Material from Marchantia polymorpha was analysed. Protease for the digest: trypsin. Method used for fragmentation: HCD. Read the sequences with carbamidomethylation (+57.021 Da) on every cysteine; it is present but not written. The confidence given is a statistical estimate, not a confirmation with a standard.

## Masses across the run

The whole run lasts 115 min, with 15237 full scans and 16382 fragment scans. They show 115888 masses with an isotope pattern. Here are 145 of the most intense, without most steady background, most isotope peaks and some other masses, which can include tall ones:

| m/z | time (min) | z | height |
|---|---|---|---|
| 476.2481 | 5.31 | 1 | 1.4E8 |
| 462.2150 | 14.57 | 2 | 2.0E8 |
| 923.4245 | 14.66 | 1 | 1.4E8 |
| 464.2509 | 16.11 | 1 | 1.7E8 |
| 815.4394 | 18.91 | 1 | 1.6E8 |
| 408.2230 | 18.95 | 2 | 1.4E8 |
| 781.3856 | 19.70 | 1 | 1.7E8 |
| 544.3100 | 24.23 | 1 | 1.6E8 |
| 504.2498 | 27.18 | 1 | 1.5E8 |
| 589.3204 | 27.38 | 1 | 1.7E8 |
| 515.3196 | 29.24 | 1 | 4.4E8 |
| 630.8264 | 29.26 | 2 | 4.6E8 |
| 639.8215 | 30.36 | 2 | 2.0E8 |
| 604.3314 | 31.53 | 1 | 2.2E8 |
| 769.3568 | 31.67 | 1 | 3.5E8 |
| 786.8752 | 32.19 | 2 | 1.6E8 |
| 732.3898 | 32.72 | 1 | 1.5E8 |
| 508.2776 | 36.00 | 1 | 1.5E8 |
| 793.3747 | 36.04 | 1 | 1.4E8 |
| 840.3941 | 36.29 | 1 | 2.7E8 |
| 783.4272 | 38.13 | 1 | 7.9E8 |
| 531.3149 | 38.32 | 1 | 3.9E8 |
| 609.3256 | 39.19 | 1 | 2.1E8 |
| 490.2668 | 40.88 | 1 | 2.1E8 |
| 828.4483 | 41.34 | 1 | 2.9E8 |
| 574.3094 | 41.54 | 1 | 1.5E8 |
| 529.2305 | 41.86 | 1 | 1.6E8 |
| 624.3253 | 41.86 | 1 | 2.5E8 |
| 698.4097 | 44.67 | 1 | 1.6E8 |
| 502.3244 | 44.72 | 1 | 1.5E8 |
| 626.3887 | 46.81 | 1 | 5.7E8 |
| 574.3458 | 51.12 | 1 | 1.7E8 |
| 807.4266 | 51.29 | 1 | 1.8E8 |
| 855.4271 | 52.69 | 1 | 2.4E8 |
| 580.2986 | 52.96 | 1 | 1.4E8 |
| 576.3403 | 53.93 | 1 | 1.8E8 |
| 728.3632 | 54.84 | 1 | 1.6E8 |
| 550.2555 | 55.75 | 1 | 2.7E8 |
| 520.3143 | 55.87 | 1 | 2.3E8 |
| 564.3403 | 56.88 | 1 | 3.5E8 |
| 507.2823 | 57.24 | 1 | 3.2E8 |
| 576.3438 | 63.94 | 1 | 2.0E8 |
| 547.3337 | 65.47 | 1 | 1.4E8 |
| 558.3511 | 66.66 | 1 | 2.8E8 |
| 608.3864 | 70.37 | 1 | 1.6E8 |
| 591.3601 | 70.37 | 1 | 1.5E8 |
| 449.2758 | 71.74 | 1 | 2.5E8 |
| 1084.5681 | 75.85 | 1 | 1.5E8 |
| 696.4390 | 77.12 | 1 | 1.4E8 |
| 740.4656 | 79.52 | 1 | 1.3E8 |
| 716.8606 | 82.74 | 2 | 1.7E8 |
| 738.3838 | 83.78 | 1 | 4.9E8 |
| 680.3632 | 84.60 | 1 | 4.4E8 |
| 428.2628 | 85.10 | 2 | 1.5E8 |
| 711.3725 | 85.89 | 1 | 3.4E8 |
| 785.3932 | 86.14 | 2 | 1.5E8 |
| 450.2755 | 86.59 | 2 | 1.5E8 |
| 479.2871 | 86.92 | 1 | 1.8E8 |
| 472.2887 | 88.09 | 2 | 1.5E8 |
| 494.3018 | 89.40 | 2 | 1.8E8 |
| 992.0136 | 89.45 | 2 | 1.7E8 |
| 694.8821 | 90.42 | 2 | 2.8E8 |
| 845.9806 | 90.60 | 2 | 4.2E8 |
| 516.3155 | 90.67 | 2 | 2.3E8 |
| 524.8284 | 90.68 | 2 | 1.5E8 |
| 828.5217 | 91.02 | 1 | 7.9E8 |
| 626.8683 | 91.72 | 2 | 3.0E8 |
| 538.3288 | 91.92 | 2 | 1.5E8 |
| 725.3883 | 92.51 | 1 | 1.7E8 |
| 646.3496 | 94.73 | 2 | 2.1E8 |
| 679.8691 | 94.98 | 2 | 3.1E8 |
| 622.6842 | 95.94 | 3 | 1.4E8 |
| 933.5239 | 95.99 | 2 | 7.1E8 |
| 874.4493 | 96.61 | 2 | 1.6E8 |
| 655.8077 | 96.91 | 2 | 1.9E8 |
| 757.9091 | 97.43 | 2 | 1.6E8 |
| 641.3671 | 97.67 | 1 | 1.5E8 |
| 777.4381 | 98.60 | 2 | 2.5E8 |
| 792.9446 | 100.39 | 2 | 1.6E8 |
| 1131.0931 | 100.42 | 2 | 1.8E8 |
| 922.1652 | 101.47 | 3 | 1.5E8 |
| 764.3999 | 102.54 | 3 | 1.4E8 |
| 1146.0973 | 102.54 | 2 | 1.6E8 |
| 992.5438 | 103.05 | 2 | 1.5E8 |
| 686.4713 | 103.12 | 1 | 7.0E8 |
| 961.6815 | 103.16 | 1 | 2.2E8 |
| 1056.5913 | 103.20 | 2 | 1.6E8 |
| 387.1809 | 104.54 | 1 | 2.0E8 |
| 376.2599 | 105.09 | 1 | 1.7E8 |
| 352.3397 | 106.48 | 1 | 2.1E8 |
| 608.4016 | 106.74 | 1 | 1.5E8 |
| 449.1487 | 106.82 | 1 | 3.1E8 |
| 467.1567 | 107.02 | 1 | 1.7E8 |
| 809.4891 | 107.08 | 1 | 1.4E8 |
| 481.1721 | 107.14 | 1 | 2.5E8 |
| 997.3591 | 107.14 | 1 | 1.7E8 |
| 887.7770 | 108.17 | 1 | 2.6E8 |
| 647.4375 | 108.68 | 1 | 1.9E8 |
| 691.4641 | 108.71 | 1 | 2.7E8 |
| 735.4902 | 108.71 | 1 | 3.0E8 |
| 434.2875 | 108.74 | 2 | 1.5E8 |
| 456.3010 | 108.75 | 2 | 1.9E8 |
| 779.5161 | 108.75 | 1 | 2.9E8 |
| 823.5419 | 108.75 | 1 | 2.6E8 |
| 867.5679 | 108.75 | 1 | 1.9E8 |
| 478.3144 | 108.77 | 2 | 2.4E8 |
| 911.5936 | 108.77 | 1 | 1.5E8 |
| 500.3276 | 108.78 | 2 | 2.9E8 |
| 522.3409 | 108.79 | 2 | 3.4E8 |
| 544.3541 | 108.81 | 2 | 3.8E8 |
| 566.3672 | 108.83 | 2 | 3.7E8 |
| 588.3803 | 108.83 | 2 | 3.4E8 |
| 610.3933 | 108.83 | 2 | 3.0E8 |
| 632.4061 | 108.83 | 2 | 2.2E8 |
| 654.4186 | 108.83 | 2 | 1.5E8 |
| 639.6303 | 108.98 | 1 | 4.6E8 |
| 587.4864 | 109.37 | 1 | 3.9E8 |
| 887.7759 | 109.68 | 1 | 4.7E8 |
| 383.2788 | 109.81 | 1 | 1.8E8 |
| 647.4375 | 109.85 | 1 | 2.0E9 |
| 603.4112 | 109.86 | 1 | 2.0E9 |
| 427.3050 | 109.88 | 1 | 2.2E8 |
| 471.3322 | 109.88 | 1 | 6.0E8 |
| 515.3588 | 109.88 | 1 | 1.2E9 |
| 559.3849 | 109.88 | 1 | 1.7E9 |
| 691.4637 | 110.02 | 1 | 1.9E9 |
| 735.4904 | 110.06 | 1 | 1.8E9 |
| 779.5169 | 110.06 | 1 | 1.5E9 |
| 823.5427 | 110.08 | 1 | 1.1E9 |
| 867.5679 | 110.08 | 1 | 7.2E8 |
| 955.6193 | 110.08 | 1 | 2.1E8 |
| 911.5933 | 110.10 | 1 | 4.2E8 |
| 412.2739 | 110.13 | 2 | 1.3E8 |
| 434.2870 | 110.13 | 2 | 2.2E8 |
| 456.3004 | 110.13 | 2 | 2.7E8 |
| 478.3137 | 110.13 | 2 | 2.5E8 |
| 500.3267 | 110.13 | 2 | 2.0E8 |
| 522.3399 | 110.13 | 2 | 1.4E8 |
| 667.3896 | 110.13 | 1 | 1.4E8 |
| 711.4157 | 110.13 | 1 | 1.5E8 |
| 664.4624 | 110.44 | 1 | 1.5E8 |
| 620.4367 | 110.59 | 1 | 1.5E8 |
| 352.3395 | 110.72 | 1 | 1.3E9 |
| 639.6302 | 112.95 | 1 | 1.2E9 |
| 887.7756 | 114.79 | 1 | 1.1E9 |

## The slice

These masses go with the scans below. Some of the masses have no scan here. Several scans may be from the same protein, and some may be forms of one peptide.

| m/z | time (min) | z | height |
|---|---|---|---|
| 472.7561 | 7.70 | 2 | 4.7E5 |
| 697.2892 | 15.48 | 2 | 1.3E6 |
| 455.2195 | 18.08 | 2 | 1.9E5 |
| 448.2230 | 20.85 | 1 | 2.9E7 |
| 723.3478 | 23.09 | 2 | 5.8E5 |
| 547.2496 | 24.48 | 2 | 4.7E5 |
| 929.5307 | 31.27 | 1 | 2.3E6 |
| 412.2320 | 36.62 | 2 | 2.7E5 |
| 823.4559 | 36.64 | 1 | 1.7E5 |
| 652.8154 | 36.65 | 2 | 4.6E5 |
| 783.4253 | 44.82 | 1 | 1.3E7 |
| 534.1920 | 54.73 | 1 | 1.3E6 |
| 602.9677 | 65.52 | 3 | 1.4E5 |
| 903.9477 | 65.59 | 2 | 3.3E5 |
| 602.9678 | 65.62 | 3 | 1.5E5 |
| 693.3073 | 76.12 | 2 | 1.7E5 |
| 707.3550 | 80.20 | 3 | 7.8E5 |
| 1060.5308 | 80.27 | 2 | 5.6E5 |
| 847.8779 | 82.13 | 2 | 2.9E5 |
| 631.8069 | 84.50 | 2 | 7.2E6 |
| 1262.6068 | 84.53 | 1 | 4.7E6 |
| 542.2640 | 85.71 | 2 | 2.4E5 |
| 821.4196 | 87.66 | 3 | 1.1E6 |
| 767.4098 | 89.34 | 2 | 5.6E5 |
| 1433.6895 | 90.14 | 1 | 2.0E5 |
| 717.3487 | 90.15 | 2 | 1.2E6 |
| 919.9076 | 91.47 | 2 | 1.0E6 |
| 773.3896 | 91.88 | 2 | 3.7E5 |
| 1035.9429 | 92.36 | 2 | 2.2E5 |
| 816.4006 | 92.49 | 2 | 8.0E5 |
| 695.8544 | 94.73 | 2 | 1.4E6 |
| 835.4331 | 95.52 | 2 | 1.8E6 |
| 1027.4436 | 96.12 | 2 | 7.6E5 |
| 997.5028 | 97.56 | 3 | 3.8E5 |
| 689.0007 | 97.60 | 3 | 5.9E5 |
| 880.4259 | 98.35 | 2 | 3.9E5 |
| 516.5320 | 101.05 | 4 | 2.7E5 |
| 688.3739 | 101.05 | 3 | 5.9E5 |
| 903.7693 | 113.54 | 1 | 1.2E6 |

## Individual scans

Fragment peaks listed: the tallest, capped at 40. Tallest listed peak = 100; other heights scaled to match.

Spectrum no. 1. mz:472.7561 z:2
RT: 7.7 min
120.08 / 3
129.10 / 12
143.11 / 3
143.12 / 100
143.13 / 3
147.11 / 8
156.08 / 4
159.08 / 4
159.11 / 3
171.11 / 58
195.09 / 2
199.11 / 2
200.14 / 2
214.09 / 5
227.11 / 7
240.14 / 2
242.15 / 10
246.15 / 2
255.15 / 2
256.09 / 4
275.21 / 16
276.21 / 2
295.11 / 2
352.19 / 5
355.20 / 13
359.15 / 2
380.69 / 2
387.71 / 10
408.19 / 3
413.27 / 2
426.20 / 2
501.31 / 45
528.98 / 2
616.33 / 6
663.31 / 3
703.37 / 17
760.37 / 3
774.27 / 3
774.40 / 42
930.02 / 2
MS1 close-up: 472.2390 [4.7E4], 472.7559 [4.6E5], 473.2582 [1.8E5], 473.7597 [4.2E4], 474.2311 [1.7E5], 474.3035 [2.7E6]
First choice: GLASDPEKK
Match confidence: confident
From: Chlorophyll a-b binding protein, chloroplastic (AXG93_2284s1010, A0A176VRB8)
Fragment annotation: {"y1-H2O": 129.10, "a2": 143.12, "y1": 147.11, "internal AS": 159.08, "b2": 171.11, "internal PE-CO": 199.11, "internal PE": 227.11, "b3": 242.15, "y2": 275.21, "y6++": 352.19, "internal PEK": 355.20, "y7++": 387.71, "b5-H2O": 426.20, "y4": 501.31, "y5": 616.33, "y6": 703.37, "y7": 774.40}

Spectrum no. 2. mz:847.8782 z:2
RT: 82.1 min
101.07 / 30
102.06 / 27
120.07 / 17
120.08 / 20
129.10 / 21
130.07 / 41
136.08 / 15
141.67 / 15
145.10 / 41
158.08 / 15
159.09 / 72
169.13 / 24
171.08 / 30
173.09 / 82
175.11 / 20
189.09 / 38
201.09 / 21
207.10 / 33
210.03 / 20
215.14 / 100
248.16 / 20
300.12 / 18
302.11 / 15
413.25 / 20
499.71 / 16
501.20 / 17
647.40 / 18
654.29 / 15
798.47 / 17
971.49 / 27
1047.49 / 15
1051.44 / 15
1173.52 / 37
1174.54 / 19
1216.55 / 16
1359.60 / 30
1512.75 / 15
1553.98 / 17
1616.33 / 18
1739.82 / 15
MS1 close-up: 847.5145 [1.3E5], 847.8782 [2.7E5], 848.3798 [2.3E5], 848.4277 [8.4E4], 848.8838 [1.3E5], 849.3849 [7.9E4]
First choice: TATTEDRPVSDWEST
Match confidence: possible
From: LNS2/PITP domain-containing protein (AXG93_4139s1030, A0A176VPL7), if the peptide is right
Fragment annotation: {"y1-H2O": 102.06, "y1": 120.07, "a2": 145.10, "imm(W)": 159.09, "b2": 173.09, "y2-H2O": 189.09, "y2": 207.10, "b9": 971.49, "b11": 1173.52, "b12": 1359.60}

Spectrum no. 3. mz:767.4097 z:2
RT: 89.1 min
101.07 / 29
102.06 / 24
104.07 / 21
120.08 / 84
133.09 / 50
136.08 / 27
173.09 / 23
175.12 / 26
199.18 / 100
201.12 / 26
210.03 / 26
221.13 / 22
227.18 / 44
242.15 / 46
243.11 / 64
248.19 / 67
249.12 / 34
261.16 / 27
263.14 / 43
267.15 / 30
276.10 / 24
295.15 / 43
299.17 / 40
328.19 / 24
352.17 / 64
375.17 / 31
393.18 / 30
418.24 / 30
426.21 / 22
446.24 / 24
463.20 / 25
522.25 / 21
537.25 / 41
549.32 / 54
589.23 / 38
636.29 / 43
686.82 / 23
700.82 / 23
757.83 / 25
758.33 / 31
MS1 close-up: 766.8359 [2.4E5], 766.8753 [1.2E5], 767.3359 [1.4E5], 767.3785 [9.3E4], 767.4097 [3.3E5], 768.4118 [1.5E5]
First choice: no confident match

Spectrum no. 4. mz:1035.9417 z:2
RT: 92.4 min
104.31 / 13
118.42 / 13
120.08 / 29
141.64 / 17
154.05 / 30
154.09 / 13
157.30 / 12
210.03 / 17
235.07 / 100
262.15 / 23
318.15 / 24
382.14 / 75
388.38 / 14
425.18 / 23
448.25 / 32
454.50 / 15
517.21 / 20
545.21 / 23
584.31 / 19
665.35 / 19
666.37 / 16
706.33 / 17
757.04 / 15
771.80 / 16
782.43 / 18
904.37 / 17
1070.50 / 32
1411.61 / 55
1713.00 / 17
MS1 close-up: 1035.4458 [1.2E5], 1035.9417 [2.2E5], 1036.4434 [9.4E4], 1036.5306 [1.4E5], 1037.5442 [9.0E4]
First choice: SM[Oxidation]FYNPEDSSDSFVSVSR picked at isotope +1
Match confidence: likely
From: C2H2-type domain-containing protein (AXG93_2035s1720, A0A176VPE9), if the peptide is right
Fragment annotation: {"imm(F)": 120.08, "b2": 235.07, "y2": 262.15, "b3": 382.14, "internal FYN": 425.18, "y4": 448.25, "a4": 517.21, "b4": 545.21, "y13++": 706.33, "y10": 1070.50, "y13": 1411.61}

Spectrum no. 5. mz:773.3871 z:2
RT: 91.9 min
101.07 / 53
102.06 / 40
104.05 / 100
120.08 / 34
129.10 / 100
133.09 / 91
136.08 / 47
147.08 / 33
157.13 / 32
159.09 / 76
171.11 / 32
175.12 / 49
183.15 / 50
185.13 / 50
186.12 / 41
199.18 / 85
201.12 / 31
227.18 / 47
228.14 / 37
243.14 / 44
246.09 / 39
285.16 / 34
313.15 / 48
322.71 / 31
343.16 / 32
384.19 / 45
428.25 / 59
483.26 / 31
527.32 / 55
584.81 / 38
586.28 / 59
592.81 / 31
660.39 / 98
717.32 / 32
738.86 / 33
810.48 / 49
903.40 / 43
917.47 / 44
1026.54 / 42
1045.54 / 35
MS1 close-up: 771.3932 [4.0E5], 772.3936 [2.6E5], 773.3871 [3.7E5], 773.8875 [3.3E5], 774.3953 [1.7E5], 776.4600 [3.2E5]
First choice: LGNSEQQEPFRLQ
Match confidence: confident
From: G domain-containing protein (AXG93_625s1030, A0A176VCC6)
Fragment annotation: {"imm(Q)": 101.07, "imm(E)": 102.06, "imm(F)": 120.08, "y1": 147.08, "b2": 171.11, "y2-NH3": 243.14, "b3": 285.16, "y5": 660.39}

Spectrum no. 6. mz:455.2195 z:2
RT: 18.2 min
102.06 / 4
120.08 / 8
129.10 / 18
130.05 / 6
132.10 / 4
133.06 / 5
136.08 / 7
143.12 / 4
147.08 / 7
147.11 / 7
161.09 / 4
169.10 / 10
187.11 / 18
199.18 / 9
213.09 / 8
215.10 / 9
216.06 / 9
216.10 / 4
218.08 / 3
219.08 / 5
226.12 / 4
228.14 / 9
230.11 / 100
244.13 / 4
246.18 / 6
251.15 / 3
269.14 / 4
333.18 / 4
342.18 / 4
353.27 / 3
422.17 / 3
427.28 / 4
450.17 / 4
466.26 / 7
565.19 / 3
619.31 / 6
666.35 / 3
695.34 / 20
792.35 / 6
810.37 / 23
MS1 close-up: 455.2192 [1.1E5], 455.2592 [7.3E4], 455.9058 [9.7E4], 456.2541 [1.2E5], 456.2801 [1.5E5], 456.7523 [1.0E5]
First choice: VDGGDGYVK
Match confidence: confident
From: Protein LTV1 homolog (AXG93_1865s1110, A0A176WH87)
Fragment annotation: {"y1-H2O": 129.10, "imm(Y)": 136.08, "y1": 147.11, "a2": 187.11, "b2": 215.10, "a3": 244.13, "y2": 246.18, "y4": 466.26, "y7": 695.34, "y8-H2O": 792.35, "y8": 810.37}

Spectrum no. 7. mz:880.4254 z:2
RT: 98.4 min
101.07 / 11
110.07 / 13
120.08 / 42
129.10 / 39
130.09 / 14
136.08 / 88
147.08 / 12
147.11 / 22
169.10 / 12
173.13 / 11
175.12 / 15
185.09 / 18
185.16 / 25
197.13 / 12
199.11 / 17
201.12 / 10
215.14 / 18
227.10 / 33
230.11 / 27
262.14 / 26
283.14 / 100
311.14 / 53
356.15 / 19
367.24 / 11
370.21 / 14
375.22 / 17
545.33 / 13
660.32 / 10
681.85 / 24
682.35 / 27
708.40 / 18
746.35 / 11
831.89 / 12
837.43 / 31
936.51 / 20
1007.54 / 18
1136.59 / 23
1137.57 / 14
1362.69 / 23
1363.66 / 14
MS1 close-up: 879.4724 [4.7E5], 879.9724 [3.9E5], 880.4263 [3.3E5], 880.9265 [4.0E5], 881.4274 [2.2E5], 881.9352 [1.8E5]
First choice: YFSPEEAVEYGIIDK
Match confidence: confident
From: ATP-dependent Clp protease proteolytic subunit (AXG93_3016s1370, A0A176WDB7)
Fragment annotation: {"imm(F)": 120.08, "y1-H2O": 129.10, "y1-NH3": 130.09, "imm(Y)": 136.08, "y1": 147.11, "internal SP": 185.09, "internal PE-CO": 199.11, "internal PE": 227.10, "y2": 262.14, "a2": 283.14, "b2": 311.14, "internal PEE": 356.15, "y3": 375.22, "y5": 545.33, "y12++": 681.85, "y12++ 13C": 682.35, "y6": 708.40, "y7": 837.43, "y8": 936.51, "y9": 1007.54, "y10": 1136.59, "y12": 1362.69}

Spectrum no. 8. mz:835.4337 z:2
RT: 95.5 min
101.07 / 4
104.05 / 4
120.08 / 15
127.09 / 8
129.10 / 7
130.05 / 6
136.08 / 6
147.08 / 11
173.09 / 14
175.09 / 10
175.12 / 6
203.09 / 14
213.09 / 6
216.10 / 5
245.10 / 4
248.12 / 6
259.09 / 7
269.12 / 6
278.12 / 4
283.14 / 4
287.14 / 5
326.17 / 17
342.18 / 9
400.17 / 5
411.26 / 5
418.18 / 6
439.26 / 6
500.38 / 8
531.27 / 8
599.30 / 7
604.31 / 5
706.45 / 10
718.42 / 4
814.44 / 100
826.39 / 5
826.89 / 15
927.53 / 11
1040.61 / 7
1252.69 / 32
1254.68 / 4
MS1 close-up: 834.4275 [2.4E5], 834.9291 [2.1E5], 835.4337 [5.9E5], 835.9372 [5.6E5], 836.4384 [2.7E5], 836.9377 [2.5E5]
First choice: AMAGSPDLIPISGEVGR
Match confidence: probable
From: Ig-like domain-containing protein (MARPO_0023s0068, A0A2R6XCJ3)
Fragment annotation: {"imm(M)": 104.05, "a2": 175.09, "y1": 175.12, "b2": 203.09, "internal PD": 213.09, "internal AGS": 216.10, "internal PDL": 326.17, "b5-H2O": 400.17, "internal IPIS": 411.26, "b5": 418.18, "internal PDLI": 439.26, "y6": 604.31, "y8": 814.44, "y9": 927.53, "y10": 1040.61, "y12": 1252.69}

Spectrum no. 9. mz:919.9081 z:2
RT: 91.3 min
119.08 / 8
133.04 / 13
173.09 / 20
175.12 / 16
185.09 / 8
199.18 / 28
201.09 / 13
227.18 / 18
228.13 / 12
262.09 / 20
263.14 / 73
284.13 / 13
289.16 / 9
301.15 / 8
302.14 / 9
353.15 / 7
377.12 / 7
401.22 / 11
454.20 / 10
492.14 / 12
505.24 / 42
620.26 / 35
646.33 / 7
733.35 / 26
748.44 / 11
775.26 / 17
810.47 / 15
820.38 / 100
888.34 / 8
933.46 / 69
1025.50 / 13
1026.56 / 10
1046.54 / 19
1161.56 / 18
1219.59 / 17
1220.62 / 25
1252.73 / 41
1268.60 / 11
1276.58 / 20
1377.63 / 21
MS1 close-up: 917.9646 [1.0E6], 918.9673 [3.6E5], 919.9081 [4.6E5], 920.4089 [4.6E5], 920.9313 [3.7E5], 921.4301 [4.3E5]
First choice: EATCTDDLLSLDSENR
Match confidence: confident
From: LNS2/PITP domain-containing protein (AXG93_4139s1030, A0A176VPL7)
Fragment annotation: {"imm(C(cam))": 133.04, "a2": 173.09, "y1": 175.12, "internal LL-CO": 199.18, "b2": 201.09, "internal LL": 227.18, "internal TC": 262.09, "b3-H2O": 284.13, "y2": 289.16, "b3": 302.14, "internal CTD": 377.12, "internal CTDD": 492.14, "y4": 505.24, "y5": 620.26, "y6": 733.35, "b7-H2O": 775.26, "y7": 820.38, "b8-H2O": 888.34, "y8": 933.46, "y9": 1046.54, "y10": 1161.56, "y11": 1276.58, "y12": 1377.63}

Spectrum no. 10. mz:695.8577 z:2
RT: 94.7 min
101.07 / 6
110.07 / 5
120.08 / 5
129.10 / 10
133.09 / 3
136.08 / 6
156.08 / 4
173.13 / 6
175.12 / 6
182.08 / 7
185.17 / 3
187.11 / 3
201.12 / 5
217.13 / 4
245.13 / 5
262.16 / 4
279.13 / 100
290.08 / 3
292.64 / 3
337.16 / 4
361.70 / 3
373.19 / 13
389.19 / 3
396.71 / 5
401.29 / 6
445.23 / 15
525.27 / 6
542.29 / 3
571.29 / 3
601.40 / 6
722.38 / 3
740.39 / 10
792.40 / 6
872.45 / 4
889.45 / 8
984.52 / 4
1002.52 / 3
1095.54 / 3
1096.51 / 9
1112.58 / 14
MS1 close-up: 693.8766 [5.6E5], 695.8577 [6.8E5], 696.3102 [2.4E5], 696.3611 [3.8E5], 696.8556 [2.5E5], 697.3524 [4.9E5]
First choice: KADLNPTPFQPY
Match confidence: probable
From: Chlorophyll a-b binding protein, chloroplastic (AXG93_2284s1010, A0A176VRB8)
Fragment annotation: {"imm(Q)": 101.07, "imm(F)": 120.08, "imm(Y)": 136.08, "y1": 182.08, "internal PF-CO": 217.13, "internal PF": 245.13, "y2": 279.13, "b7-H2O++": 361.70, "internal PFQ": 373.19, "y3-H2O": 389.19, "b5-NH3": 525.27, "b5": 542.29, "internal PTPFQ": 571.29, "b7-H2O": 722.38, "b7": 740.39, "b9": 984.52, "b10-NH3": 1095.54, "b10": 1112.58}

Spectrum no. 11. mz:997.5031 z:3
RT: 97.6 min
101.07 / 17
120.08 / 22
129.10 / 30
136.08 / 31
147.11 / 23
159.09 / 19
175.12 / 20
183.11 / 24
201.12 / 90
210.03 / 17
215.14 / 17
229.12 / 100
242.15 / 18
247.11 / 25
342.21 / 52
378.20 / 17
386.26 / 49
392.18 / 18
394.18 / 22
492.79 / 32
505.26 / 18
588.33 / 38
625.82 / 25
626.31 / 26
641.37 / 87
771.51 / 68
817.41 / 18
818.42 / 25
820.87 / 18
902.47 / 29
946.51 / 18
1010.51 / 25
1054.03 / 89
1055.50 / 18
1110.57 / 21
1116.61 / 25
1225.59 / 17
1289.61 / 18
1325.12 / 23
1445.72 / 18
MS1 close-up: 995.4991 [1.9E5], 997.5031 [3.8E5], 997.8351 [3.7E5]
First choice: DIIAEDNISTDGLTSDVDGLKETPLSGSK
Match confidence: probable
From: C2H2-type domain-containing protein (AXG93_2035s1720, A0A176VPE9)
Fragment annotation: {"y1-H2O": 129.10, "y1": 147.11, "a2": 201.12, "b2": 229.12, "b3": 342.21, "y4": 378.20, "y6": 588.33, "y16++": 817.41, "y8": 818.42, "y18++": 902.47, "y9": 946.51, "y20++": 1010.51, "y21++": 1054.03, "b10-NH3": 1055.50, "y22++": 1110.57, "y11": 1116.61, "y25++": 1289.61, "y26++": 1325.12}

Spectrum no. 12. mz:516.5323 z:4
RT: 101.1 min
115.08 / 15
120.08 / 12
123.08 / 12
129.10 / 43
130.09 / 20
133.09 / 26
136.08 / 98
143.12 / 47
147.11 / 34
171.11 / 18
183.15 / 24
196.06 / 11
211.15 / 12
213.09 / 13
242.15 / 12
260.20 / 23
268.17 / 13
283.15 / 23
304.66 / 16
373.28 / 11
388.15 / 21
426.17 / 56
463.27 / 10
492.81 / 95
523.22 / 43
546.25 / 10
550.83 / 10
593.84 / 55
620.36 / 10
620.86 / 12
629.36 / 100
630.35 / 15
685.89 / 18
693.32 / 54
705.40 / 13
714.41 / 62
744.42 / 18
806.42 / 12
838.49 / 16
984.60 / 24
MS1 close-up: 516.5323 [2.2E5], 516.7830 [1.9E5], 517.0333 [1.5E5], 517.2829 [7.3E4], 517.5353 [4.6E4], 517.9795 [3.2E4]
First choice: YFDPLGLASDPEKKEILK
Match confidence: confident
From: Chlorophyll a-b binding protein, chloroplastic (AXG93_2284s1010, A0A176VRB8)
Fragment annotation: {"imm(F)": 120.08, "y1-H2O": 129.10, "y1-NH3": 130.09, "imm(Y)": 136.08, "internal LG-CO": 143.12, "y1": 147.11, "internal LG": 171.11, "internal PL-CO": 183.15, "internal PL": 211.15, "internal DP": 213.09, "internal GLA": 242.15, "y2": 260.20, "internal PLG": 268.17, "a2": 283.15, "y3": 373.28, "b3": 426.17, "y8++": 492.81, "b4": 523.22, "y10++": 593.84, "y11-H2O++": 620.36, "y11-H2O++ 13C": 620.86, "y11++": 629.36, "y12++": 685.89, "b6": 693.32, "y13-H2O++": 705.40, "y13++": 714.41, "b7": 806.42, "y8": 984.60}

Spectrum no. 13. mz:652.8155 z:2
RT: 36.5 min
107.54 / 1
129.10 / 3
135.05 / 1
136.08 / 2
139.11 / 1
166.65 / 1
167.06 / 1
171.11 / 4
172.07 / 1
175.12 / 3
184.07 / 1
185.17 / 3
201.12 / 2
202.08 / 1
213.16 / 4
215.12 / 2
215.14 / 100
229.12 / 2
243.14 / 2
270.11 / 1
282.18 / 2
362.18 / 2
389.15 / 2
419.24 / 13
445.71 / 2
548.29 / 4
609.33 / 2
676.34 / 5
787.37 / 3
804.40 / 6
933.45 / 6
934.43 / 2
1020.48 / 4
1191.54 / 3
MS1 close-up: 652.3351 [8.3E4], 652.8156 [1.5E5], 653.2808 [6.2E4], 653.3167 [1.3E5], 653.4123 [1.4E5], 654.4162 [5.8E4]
First choice: LGNSEQQEPFR
Match confidence: confident
From: G domain-containing protein (AXG93_625s1030, A0A176VCC6)
Fragment annotation: {"b2": 171.11, "y1": 175.12, "y3": 419.24, "y4": 548.29, "y5": 676.34, "y6-NH3": 787.37, "y6": 804.40, "y7": 933.45, "y8": 1020.48, "y10": 1191.54}

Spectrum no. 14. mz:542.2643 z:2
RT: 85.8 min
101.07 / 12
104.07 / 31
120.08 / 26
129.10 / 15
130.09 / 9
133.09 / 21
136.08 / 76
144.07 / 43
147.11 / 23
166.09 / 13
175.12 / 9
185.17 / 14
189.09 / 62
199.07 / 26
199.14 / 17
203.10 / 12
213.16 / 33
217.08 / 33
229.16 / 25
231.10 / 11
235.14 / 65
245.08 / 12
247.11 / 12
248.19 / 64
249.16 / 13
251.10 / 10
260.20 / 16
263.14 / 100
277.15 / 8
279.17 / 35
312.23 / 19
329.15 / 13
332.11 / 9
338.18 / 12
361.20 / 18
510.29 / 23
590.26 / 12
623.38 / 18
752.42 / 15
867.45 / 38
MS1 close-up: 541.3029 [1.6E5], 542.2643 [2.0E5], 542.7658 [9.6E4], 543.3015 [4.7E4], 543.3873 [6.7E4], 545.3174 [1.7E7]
First choice: DTDELSYLK
Match confidence: confident
From: LNS2/PITP domain-containing protein (AXG93_4139s1030, A0A176VPL7)
Fragment annotation: {"y1-H2O": 129.10, "y1-NH3": 130.09, "imm(Y)": 136.08, "y1": 147.11, "a2": 189.09, "b2-H2O": 199.07, "b2": 217.08, "y2": 260.20, "b3": 332.11, "y4": 510.29, "y5": 623.38, "y6": 752.42, "y7": 867.45}

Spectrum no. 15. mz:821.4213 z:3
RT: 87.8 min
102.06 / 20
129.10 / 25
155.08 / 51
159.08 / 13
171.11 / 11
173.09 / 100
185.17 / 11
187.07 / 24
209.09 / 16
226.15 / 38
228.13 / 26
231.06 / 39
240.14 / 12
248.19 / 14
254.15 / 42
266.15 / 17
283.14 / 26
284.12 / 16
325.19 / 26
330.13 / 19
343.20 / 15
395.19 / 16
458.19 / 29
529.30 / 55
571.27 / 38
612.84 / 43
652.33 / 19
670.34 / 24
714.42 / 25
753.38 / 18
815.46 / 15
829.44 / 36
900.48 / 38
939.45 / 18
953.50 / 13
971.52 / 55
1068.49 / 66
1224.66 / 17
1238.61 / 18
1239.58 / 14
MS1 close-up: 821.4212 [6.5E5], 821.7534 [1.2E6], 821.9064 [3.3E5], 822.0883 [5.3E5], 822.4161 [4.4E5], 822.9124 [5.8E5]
First choice: VAPPAEGSITGEEPGVAADGKPAAGTL
Match confidence: probable
From: LNS2/PITP domain-containing protein (AXG93_4139s1030, A0A176VPL7)
Fragment annotation: {"imm(E)": 102.06, "b2": 171.11, "internal GVA": 228.13, "internal PAA": 240.14, "internal PGV": 254.15, "internal APP": 266.15, "internal EPG": 284.12, "internal PGVA": 325.19, "y4-H2O": 343.20, "internal PPAE": 395.19, "y6": 529.30, "y14++": 612.84, "y8": 714.42, "y9": 829.44, "y10": 900.48, "y11-H2O": 953.50, "y11": 971.52, "y14": 1224.66, "b13": 1238.61}

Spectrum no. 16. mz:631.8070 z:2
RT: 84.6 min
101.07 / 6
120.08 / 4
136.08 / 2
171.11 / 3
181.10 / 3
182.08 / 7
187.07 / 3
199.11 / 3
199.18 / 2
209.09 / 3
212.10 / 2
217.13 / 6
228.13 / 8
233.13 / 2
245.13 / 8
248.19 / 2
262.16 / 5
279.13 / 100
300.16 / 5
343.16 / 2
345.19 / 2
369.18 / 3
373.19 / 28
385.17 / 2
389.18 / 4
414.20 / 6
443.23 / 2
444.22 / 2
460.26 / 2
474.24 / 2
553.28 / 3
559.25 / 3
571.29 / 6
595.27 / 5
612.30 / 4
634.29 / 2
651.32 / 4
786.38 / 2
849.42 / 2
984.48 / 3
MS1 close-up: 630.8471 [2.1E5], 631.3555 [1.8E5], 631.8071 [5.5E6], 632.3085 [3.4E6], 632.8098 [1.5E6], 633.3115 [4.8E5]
Compared with scan 10, this peptide measures about 128.10 Da lighter. The peaks in common include scan 10's y1 and y2. Moved by the same mass: that scan's b5 to 414.20 (b4 here), b7 to 612.30 (b6 here), b10 to 984.48 (b9 here).
First choice: ADLNPTPFQPY
Match confidence: confident
From: Chlorophyll a-b binding protein, chloroplastic (AXG93_2284s1010, A0A176VRB8)
Fragment annotation: {"imm(Q)": 101.07, "imm(F)": 120.08, "imm(Y)": 136.08, "internal PT-CO": 171.11, "internal PT-H2O": 181.10, "y1": 182.08, "b2": 187.07, "internal PT": 199.11, "internal NP": 212.10, "internal PF-CO": 217.13, "internal LN": 228.13, "internal PF": 245.13, "y2": 279.13, "b3": 300.16, "internal DLN": 343.16, "internal PFQ": 373.19, "y3-H2O": 389.18, "b4": 414.20, "internal PTPF": 443.23, "internal TPFQ": 474.24, "internal PTPFQ": 571.29, "b6-NH3": 595.27, "b6": 612.30, "y5-NH3": 634.29, "y5": 651.32, "y7": 849.42, "b9": 984.48}

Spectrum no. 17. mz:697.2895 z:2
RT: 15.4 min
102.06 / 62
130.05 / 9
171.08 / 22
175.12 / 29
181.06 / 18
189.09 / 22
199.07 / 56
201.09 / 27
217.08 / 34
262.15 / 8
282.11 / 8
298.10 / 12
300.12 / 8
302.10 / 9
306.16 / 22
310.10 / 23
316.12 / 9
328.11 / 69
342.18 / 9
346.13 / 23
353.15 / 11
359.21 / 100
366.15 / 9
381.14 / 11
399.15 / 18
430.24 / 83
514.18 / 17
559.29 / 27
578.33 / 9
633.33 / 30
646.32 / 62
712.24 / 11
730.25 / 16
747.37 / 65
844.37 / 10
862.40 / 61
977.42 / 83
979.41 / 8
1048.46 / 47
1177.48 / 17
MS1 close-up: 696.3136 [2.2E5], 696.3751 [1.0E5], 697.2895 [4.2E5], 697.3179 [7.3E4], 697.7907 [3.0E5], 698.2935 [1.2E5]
First choice: ESEADDTSEAPSR
Match confidence: confident
From: Protein LTV1 homolog (AXG93_1865s1110, A0A176WH87)
Fragment annotation: {"a1": 102.06, "y1": 175.12, "a2": 189.09, "b2-H2O": 199.07, "internal EA": 201.09, "b2": 217.08, "y2": 262.15, "internal EAD-H2O": 298.10, "internal ADD": 302.10, "internal EAD": 316.12, "b3-H2O": 328.11, "y3-NH3": 342.18, "b3": 346.13, "y3": 359.21, "b4-H2O": 399.15, "y4": 430.24, "b5-H2O": 514.18, "y5": 559.29, "y6": 646.32, "b7-H2O": 730.25, "y7": 747.37, "y8-H2O": 844.37, "y8": 862.40, "y9": 977.42, "y10": 1048.46}

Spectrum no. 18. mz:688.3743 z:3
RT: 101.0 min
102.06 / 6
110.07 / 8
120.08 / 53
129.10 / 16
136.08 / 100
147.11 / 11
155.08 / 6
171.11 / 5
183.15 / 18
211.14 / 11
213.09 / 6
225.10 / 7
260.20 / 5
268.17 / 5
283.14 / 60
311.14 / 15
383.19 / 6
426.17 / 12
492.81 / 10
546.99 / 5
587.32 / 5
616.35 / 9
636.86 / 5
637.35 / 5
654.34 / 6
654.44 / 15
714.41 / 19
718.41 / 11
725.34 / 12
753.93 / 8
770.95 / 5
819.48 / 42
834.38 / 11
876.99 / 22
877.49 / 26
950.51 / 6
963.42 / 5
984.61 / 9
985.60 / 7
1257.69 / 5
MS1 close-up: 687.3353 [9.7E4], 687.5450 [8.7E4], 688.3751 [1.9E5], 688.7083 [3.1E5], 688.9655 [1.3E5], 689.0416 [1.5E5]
The same neutral mass as scan 12, at another charge and at about the same time. The peaks in common include scan 12's b3, y1, y2, y8, y8++ and y13++.
First choice: YFDPLGLASDPEKKEILK
Match confidence: confident
From: Chlorophyll a-b binding protein, chloroplastic (AXG93_2284s1010, A0A176VRB8)
Fragment annotation: {"imm(E)": 102.06, "imm(F)": 120.08, "y1-H2O": 129.10, "imm(Y)": 136.08, "y1": 147.11, "internal LG": 171.11, "internal PL-CO": 183.15, "internal PL": 211.14, "internal DP": 213.09, "y2": 260.20, "internal PLG": 268.17, "a2": 283.14, "b2": 311.14, "internal DPLG": 383.19, "b3": 426.17, "y8++": 492.81, "y13++": 714.41, "y14++": 770.95, "y15++": 819.48, "y16++": 876.99, "y16++ 13C": 877.49, "y8": 984.61}

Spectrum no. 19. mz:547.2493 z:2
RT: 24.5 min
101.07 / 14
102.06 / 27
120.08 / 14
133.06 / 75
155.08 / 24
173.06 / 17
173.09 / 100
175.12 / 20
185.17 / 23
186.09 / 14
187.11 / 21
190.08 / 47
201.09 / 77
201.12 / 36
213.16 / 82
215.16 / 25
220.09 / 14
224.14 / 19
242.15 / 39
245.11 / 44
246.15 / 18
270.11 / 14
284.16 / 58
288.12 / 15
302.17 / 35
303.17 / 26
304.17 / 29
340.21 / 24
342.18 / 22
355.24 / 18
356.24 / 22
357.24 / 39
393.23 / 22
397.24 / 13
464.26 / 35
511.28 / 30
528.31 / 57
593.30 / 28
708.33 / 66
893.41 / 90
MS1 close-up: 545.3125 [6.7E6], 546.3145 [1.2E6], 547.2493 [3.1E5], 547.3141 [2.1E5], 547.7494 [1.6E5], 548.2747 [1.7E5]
First choice: AEGQDEAFAR
Match confidence: confident
From: G domain-containing protein (AXG93_625s1030, A0A176VCC6)
Fragment annotation: {"imm(Q)": 101.07, "imm(E)": 102.06, "imm(F)": 120.08, "a2": 173.09, "y1": 175.12, "b2": 201.09, "y3": 393.23, "y4": 464.26, "y5": 593.30, "y6": 708.33, "y8": 893.41}

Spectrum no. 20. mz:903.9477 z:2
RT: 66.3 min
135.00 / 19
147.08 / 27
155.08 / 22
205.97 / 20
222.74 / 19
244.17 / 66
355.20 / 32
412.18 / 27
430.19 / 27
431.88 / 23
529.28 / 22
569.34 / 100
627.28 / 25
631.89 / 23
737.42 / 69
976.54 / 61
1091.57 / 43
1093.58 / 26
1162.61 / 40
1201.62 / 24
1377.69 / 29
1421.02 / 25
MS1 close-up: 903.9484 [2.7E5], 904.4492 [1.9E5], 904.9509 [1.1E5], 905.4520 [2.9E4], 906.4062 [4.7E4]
First choice: ATEGASGAADAPAPAPVEPK
Match confidence: probable
From: G domain-containing protein (AXG93_625s1030, A0A176VCC6)
Fragment annotation: {"b2-H2O": 155.08, "y2": 244.17, "y3-H2O": 355.20, "b5-H2O": 412.18, "b5": 430.19, "y5": 569.34, "b8-H2O": 627.28, "y7": 737.42, "y10": 976.54, "y11": 1091.57, "y12": 1162.61, "y15": 1377.69}

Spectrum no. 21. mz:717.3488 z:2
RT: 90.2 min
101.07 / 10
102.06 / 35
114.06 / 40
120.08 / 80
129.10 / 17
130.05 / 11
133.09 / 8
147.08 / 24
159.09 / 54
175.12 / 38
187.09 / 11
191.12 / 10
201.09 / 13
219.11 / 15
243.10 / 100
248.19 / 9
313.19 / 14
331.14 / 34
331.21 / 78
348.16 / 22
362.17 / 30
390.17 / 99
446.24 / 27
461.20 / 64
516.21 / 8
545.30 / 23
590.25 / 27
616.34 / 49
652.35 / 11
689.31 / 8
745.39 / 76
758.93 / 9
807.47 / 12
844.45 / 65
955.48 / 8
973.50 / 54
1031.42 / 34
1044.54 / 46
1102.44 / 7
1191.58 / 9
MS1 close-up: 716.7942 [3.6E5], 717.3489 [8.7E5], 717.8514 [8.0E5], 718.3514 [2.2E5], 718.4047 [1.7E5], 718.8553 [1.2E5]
First choice: [Acetyl]-AEFAEVEAVDGVR
Match confidence: confident
From: Protein transport protein SEC23 (Mp_7g12190, A0AAF6BYP1)
Fragment annotation: {"imm(E)": 102.06, "b1": 114.06, "imm(F)": 120.08, "y1": 175.12, "internal FA-CO": 191.12, "internal AE": 201.09, "internal FA": 219.11, "b2": 243.10, "y3": 331.21, "internal EFA": 348.16, "a3": 362.17, "b3": 390.17, "y4": 446.24, "b4": 461.20, "y5": 545.30, "b5": 590.25, "y6": 616.34, "b6": 689.31, "y7": 745.39, "y8": 844.45, "y9-H2O": 955.48, "y9": 973.50, "y10": 1044.54}

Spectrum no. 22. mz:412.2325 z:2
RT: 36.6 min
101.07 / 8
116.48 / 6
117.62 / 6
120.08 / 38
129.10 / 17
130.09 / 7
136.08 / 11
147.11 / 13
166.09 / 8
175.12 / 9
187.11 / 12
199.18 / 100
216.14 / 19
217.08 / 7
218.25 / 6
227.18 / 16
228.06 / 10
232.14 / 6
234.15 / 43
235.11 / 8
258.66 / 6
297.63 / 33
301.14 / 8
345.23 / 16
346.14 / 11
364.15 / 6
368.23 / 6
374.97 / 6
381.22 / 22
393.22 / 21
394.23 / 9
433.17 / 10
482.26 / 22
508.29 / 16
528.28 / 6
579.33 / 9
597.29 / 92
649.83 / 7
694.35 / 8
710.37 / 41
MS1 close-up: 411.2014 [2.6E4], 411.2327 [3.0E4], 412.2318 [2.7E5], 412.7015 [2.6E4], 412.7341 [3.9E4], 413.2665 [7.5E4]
First choice: IIDTFSK
Match confidence: confident
From: Chlorophyll a-b binding protein, chloroplastic (AXG93_2284s1010, A0A176VRB8)
Fragment annotation: {"imm(F)": 120.08, "y1-H2O": 129.10, "y1-NH3": 130.09, "y1": 147.11, "a2": 199.18, "y2-H2O": 216.14, "internal DT": 217.08, "b2": 227.18, "y2": 234.15, "internal FS": 235.11, "internal DTF-H2O": 346.14, "internal DTF": 364.15, "y3": 381.22, "y4": 482.26, "y5": 597.29, "y6": 710.37}

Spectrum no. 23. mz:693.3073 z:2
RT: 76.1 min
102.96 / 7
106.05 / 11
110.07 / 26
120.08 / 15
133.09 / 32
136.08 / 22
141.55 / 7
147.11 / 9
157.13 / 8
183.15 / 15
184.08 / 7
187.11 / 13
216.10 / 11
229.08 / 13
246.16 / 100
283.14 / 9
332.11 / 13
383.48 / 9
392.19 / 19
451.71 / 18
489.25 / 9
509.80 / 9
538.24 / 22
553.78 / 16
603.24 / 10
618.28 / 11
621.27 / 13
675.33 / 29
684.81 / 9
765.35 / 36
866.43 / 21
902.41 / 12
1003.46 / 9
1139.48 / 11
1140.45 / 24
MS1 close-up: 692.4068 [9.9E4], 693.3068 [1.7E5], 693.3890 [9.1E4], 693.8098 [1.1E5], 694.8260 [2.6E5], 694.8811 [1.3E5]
First choice: none found

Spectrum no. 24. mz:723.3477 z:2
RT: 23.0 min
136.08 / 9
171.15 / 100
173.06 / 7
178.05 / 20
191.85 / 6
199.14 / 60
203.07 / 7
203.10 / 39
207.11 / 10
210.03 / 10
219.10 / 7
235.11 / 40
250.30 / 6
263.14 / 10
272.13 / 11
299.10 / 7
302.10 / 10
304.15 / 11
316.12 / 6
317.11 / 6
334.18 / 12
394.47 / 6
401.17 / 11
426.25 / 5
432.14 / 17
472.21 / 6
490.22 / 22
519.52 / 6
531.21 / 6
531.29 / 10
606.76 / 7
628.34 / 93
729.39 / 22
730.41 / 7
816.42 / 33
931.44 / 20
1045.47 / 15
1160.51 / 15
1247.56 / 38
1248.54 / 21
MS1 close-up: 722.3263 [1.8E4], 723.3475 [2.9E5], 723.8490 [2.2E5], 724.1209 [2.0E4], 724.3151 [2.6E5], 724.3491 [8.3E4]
First choice: VVSDNDSTPARTPS
Match confidence: confident
From: LNS2/PITP domain-containing protein (AXG93_4139s1030, A0A176VPL7)
Fragment annotation: {"a2": 171.15, "b2": 199.14, "internal SD": 203.07, "y2": 203.10, "y3": 304.15, "internal SDN": 317.11, "internal DSTP": 401.17, "internal SDND": 432.14, "y5": 531.29, "y6": 628.34, "y7": 729.39, "y8": 816.42, "y9": 931.44, "y10": 1045.47, "y11": 1160.51, "y12": 1247.56}

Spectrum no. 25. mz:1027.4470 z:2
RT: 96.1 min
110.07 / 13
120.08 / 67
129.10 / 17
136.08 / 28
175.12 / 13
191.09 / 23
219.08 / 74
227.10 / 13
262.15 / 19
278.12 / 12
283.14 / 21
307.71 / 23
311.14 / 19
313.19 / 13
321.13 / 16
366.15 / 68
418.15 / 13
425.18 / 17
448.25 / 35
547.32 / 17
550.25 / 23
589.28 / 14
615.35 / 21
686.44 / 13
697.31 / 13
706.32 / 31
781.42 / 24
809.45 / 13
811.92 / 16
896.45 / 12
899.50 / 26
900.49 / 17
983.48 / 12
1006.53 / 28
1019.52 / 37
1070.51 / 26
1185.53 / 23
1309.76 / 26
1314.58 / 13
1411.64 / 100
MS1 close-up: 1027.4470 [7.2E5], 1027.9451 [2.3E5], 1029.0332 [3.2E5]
First choice: SMFYNPEDSSDSFVSVSR
Match confidence: confident
From: C2H2-type domain-containing protein (AXG93_2035s1720, A0A176VPE9)
Fragment annotation: {"imm(F)": 120.08, "imm(Y)": 136.08, "y1": 175.12, "a2": 191.09, "b2": 219.08, "internal PE": 227.10, "y2": 262.15, "internal YN": 278.12, "internal FY-CO": 283.14, "internal FY": 311.14, "b3": 366.15, "internal FYN": 425.18, "y4": 448.25, "y5": 547.32, "y13-H2O++": 697.31, "y13++": 706.32, "y7": 781.42, "y8": 896.45, "y9": 983.48, "y10": 1070.51, "y11": 1185.53, "y12": 1314.58, "y13": 1411.64}

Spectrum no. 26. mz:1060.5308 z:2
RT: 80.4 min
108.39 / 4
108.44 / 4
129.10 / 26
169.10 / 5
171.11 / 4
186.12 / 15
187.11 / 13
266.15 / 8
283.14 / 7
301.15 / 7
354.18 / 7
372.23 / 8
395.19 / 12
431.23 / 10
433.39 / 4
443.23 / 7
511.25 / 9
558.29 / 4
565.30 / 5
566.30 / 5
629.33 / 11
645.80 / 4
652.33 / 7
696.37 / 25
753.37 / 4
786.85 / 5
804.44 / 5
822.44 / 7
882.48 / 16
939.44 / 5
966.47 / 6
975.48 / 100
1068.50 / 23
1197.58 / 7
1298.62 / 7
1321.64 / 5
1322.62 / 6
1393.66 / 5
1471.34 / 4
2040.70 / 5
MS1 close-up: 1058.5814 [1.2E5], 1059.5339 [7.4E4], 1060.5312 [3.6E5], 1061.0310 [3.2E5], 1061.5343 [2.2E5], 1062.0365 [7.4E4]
Compared with scan 15, this peptide measures about 342.20 Da lighter. The peaks in common include scan 15's b2. Shifted by that mass: that scan's y6 to 187.11 (y2 here), y8 to 372.23 (y4 here), y10 to 558.29 (y6 here), y11 to 629.33 (y7 here), y14 to 882.48 (y10 here).
First choice: VAPPAEGSITGEEPGVAADGKPA
Match confidence: probable
From: LNS2/PITP domain-containing protein (AXG93_4139s1030, A0A176VPL7)
Fragment annotation: {"y2-H2O": 169.10, "b2": 171.11, "internal GK": 186.12, "y2": 187.11, "internal APP": 266.15, "internal DGK": 301.15, "y4": 372.23, "internal PPAE": 395.19, "internal PGVAAD": 511.25, "y6": 558.29, "b6": 565.30, "y7": 629.33, "b9-H2O": 804.44, "b9": 822.44, "y10": 882.48, "y21-H2O++": 966.47, "y21++": 975.48, "y13": 1197.58, "y14": 1298.62}

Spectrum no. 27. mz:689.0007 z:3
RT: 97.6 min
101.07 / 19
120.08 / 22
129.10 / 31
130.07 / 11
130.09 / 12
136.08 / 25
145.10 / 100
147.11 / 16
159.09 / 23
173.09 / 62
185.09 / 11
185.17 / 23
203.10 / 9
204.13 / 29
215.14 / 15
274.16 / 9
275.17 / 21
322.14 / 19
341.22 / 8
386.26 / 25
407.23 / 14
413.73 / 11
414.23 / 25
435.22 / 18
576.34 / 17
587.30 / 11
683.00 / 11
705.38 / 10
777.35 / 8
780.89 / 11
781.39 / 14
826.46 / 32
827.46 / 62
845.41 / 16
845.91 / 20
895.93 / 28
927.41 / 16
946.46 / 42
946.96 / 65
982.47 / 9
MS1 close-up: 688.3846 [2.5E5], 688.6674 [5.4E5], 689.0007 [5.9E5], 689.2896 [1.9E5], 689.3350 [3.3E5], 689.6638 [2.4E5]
First choice: TATTEDRPVSDWESTLAGK picked at isotope +1
Match confidence: confident
From: LNS2/PITP domain-containing protein (AXG93_4139s1030, A0A176VPL7)
Fragment annotation: {"y1-H2O": 129.10, "y1-NH3": 130.09, "a2": 145.10, "y1": 147.11, "imm(W)": 159.09, "b2": 173.09, "internal TT-H2O": 185.09, "internal TT": 203.10, "y2": 204.13, "internal TL": 215.14, "y3": 275.17, "y6": 576.34, "y7": 705.38, "y14++": 780.89, "y14++ 13C": 781.39, "y15++": 845.41, "y15++ 13C": 845.91, "y16++": 895.93, "y17++": 946.46, "y17++ 13C": 946.96}

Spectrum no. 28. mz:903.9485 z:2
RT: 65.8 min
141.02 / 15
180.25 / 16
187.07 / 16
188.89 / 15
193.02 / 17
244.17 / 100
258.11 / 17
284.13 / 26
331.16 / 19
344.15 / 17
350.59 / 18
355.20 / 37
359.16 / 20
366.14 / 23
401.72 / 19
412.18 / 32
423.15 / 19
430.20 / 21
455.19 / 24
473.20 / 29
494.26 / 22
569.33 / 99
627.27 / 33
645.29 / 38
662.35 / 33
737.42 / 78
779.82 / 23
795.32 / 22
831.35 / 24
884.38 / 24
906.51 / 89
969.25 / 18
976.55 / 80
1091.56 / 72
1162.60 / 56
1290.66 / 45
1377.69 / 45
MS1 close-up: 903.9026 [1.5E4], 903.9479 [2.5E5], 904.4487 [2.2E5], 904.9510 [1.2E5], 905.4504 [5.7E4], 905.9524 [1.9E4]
The same precursor as scan 20. The peaks in common include that scan's b5, y2, y5, y7, y10, y11, y12 and y15.
First choice: ATEGASGAADAPAPAPVEPK
Match confidence: probable
From: G domain-containing protein (AXG93_625s1030, A0A176VCC6)
Fragment annotation: {"internal EG": 187.07, "y2": 244.17, "internal EGA": 258.11, "b3-H2O": 284.13, "a4": 331.16, "y3-H2O": 355.20, "b4": 359.16, "b5-H2O": 412.18, "b5": 430.20, "internal PAPVE": 494.26, "y5": 569.33, "b8-H2O": 627.27, "b8": 645.29, "y7": 737.42, "b10": 831.35, "b11-H2O": 884.38, "y10": 976.55, "y11": 1091.56, "y12": 1162.60, "y14": 1290.66, "y15": 1377.69}

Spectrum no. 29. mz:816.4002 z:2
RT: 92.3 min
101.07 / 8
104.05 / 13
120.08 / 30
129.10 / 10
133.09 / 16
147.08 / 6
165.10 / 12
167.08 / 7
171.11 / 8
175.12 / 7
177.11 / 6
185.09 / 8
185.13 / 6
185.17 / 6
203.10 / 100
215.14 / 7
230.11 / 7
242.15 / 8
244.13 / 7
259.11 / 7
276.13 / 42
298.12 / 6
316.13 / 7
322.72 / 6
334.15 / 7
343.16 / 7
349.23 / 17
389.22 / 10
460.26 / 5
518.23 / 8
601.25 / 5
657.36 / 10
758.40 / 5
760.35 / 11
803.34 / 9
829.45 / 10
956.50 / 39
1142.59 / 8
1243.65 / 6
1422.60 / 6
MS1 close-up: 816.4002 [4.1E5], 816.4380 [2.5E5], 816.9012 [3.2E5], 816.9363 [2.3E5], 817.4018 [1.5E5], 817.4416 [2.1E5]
First choice: ALAGFIQQPGMPSMPS
Match confidence: probable
From: C2H2-type domain-containing protein (AXG93_2035s1720, A0A176VPE9)
Fragment annotation: {"imm(Q)": 101.07, "imm(M)": 104.05, "imm(F)": 120.08, "y2-H2O": 185.09, "b2": 185.13, "y2": 203.10, "internal IQ": 242.15, "internal AGF": 276.13, "y3-H2O": 316.13, "y3": 334.15, "internal FIQ": 389.22, "b5": 460.26, "y5": 518.23, "y8": 803.34, "b8": 829.45}

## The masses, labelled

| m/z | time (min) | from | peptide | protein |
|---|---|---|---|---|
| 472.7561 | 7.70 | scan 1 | GLASDPEKK | Chlorophyll a-b binding protein, chloroplastic (A0A176VRB8) |
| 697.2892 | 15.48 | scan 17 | ESEADDTSEAPSR | Protein LTV1 homolog (A0A176WH87) |
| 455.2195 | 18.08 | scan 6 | VDGGDGYVK | Protein LTV1 homolog (A0A176WH87) |
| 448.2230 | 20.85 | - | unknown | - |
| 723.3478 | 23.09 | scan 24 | VVSDNDSTPARTPS | LNS2/PITP domain-containing protein (A0A176VPL7) |
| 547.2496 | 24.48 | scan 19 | AEGQDEAFAR | G domain-containing protein (A0A176VCC6) |
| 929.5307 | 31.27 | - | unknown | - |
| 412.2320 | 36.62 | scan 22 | IIDTFSK | Chlorophyll a-b binding protein, chloroplastic (A0A176VRB8) |
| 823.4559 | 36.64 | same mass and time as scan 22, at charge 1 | IIDTFSK | Chlorophyll a-b binding protein, chloroplastic (A0A176VRB8) |
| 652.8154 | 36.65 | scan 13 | LGNSEQQEPFR | G domain-containing protein (A0A176VCC6) |
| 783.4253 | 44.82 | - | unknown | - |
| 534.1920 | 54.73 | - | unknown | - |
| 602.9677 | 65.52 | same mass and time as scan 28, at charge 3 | ATEGASGAADAPAPAPVEPK | G domain-containing protein (A0A176VCC6) |
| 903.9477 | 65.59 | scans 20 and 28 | ATEGASGAADAPAPAPVEPK | G domain-containing protein (A0A176VCC6) |
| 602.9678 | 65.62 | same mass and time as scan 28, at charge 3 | ATEGASGAADAPAPAPVEPK | G domain-containing protein (A0A176VCC6) |
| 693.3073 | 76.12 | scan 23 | unknown | - |
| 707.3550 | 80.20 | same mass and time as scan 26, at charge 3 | VAPPAEGSITGEEPGVAADGKPA | LNS2/PITP domain-containing protein (A0A176VPL7) |
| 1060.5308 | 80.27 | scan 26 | VAPPAEGSITGEEPGVAADGKPA | LNS2/PITP domain-containing protein (A0A176VPL7) |
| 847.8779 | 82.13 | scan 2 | TATTEDRPVSDWEST (uncertain) | LNS2/PITP domain-containing protein (A0A176VPL7), if the peptide is right |
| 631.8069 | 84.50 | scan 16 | ADLNPTPFQPY | Chlorophyll a-b binding protein, chloroplastic (A0A176VRB8) |
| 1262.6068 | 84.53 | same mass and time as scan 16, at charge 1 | ADLNPTPFQPY | Chlorophyll a-b binding protein, chloroplastic (A0A176VRB8) |
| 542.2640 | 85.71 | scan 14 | DTDELSYLK | LNS2/PITP domain-containing protein (A0A176VPL7) |
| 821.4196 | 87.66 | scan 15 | VAPPAEGSITGEEPGVAADGKPAAGTL | LNS2/PITP domain-containing protein (A0A176VPL7) |
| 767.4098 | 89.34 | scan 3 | unknown | - |
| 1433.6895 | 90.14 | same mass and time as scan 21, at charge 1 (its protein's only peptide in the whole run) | [Acetyl]-AEFAEVEAVDGVR | Protein transport protein SEC23 (A0AAF6BYP1) (rests on one peptide) |
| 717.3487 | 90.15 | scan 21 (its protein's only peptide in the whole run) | [Acetyl]-AEFAEVEAVDGVR | Protein transport protein SEC23 (A0AAF6BYP1) (rests on one peptide) |
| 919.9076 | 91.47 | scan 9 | EATCTDDLLSLDSENR | LNS2/PITP domain-containing protein (A0A176VPL7) |
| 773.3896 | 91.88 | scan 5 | LGNSEQQEPFRLQ | G domain-containing protein (A0A176VCC6) |
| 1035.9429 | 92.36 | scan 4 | SM[Oxidation]FYNPEDSSDSFVSVSR picked at isotope +1 (uncertain) | C2H2-type domain-containing protein (A0A176VPE9), if the peptide is right |
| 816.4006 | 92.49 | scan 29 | ALAGFIQQPGMPSMPS | C2H2-type domain-containing protein (A0A176VPE9) |
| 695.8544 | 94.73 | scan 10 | KADLNPTPFQPY | Chlorophyll a-b binding protein, chloroplastic (A0A176VRB8) |
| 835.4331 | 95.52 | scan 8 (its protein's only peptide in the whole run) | AMAGSPDLIPISGEVGR | Ig-like domain-containing protein (A0A2R6XCJ3) (rests on one peptide) |
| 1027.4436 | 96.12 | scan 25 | SMFYNPEDSSDSFVSVSR | C2H2-type domain-containing protein (A0A176VPE9) |
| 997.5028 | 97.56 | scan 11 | DIIAEDNISTDGLTSDVDGLKETPLSGSK | C2H2-type domain-containing protein (A0A176VPE9) |
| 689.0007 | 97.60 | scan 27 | TATTEDRPVSDWESTLAGK picked at isotope +1 | LNS2/PITP domain-containing protein (A0A176VPL7) |
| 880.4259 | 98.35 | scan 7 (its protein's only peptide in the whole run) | YFSPEEAVEYGIIDK | ATP-dependent Clp protease proteolytic subunit (A0A176WDB7) (rests on one peptide) |
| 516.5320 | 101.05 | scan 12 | YFDPLGLASDPEKKEILK | Chlorophyll a-b binding protein, chloroplastic (A0A176VRB8) |
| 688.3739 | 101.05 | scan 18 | YFDPLGLASDPEKKEILK | Chlorophyll a-b binding protein, chloroplastic (A0A176VRB8) |
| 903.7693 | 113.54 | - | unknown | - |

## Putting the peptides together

- Scans 1, 10, 12, 16, 18 and 22: 5 peptides of Chlorophyll a-b binding protein, chloroplastic (AXG93_2284s1010, A0A176VRB8). These scans cover residues 134-145, 240-257 and 301-307 of its 307 residues.
- Scans 5, 13, 19, 20 and 28: 4 peptides of G domain-containing protein (AXG93_625s1030, A0A176VCC6). These scans cover residues 201-220, 302-311 and 614-626 of its 636 residues.
- Scans 6 and 17: 2 peptides of Protein LTV1 homolog (AXG93_1865s1110, A0A176WH87). These scans cover residues 21-33 and 38-46 of its 576 residues.
- Scans 9, 14, 15, 24, 26 and 27: 6 peptides of LNS2/PITP domain-containing protein (AXG93_4139s1030, A0A176VPL7). These scans cover residues 203-218, 436-454, 490-503, 588-614 and 858-866 of its 1371 residues. Scan 2 may belong here too.
- Scans 11, 25 and 29: 3 peptides of C2H2-type domain-containing protein (AXG93_2035s1720, A0A176VPE9). These scans cover residues 404-432, 551-566 and 797-814 of its 1602 residues. Scan 4 may belong here too.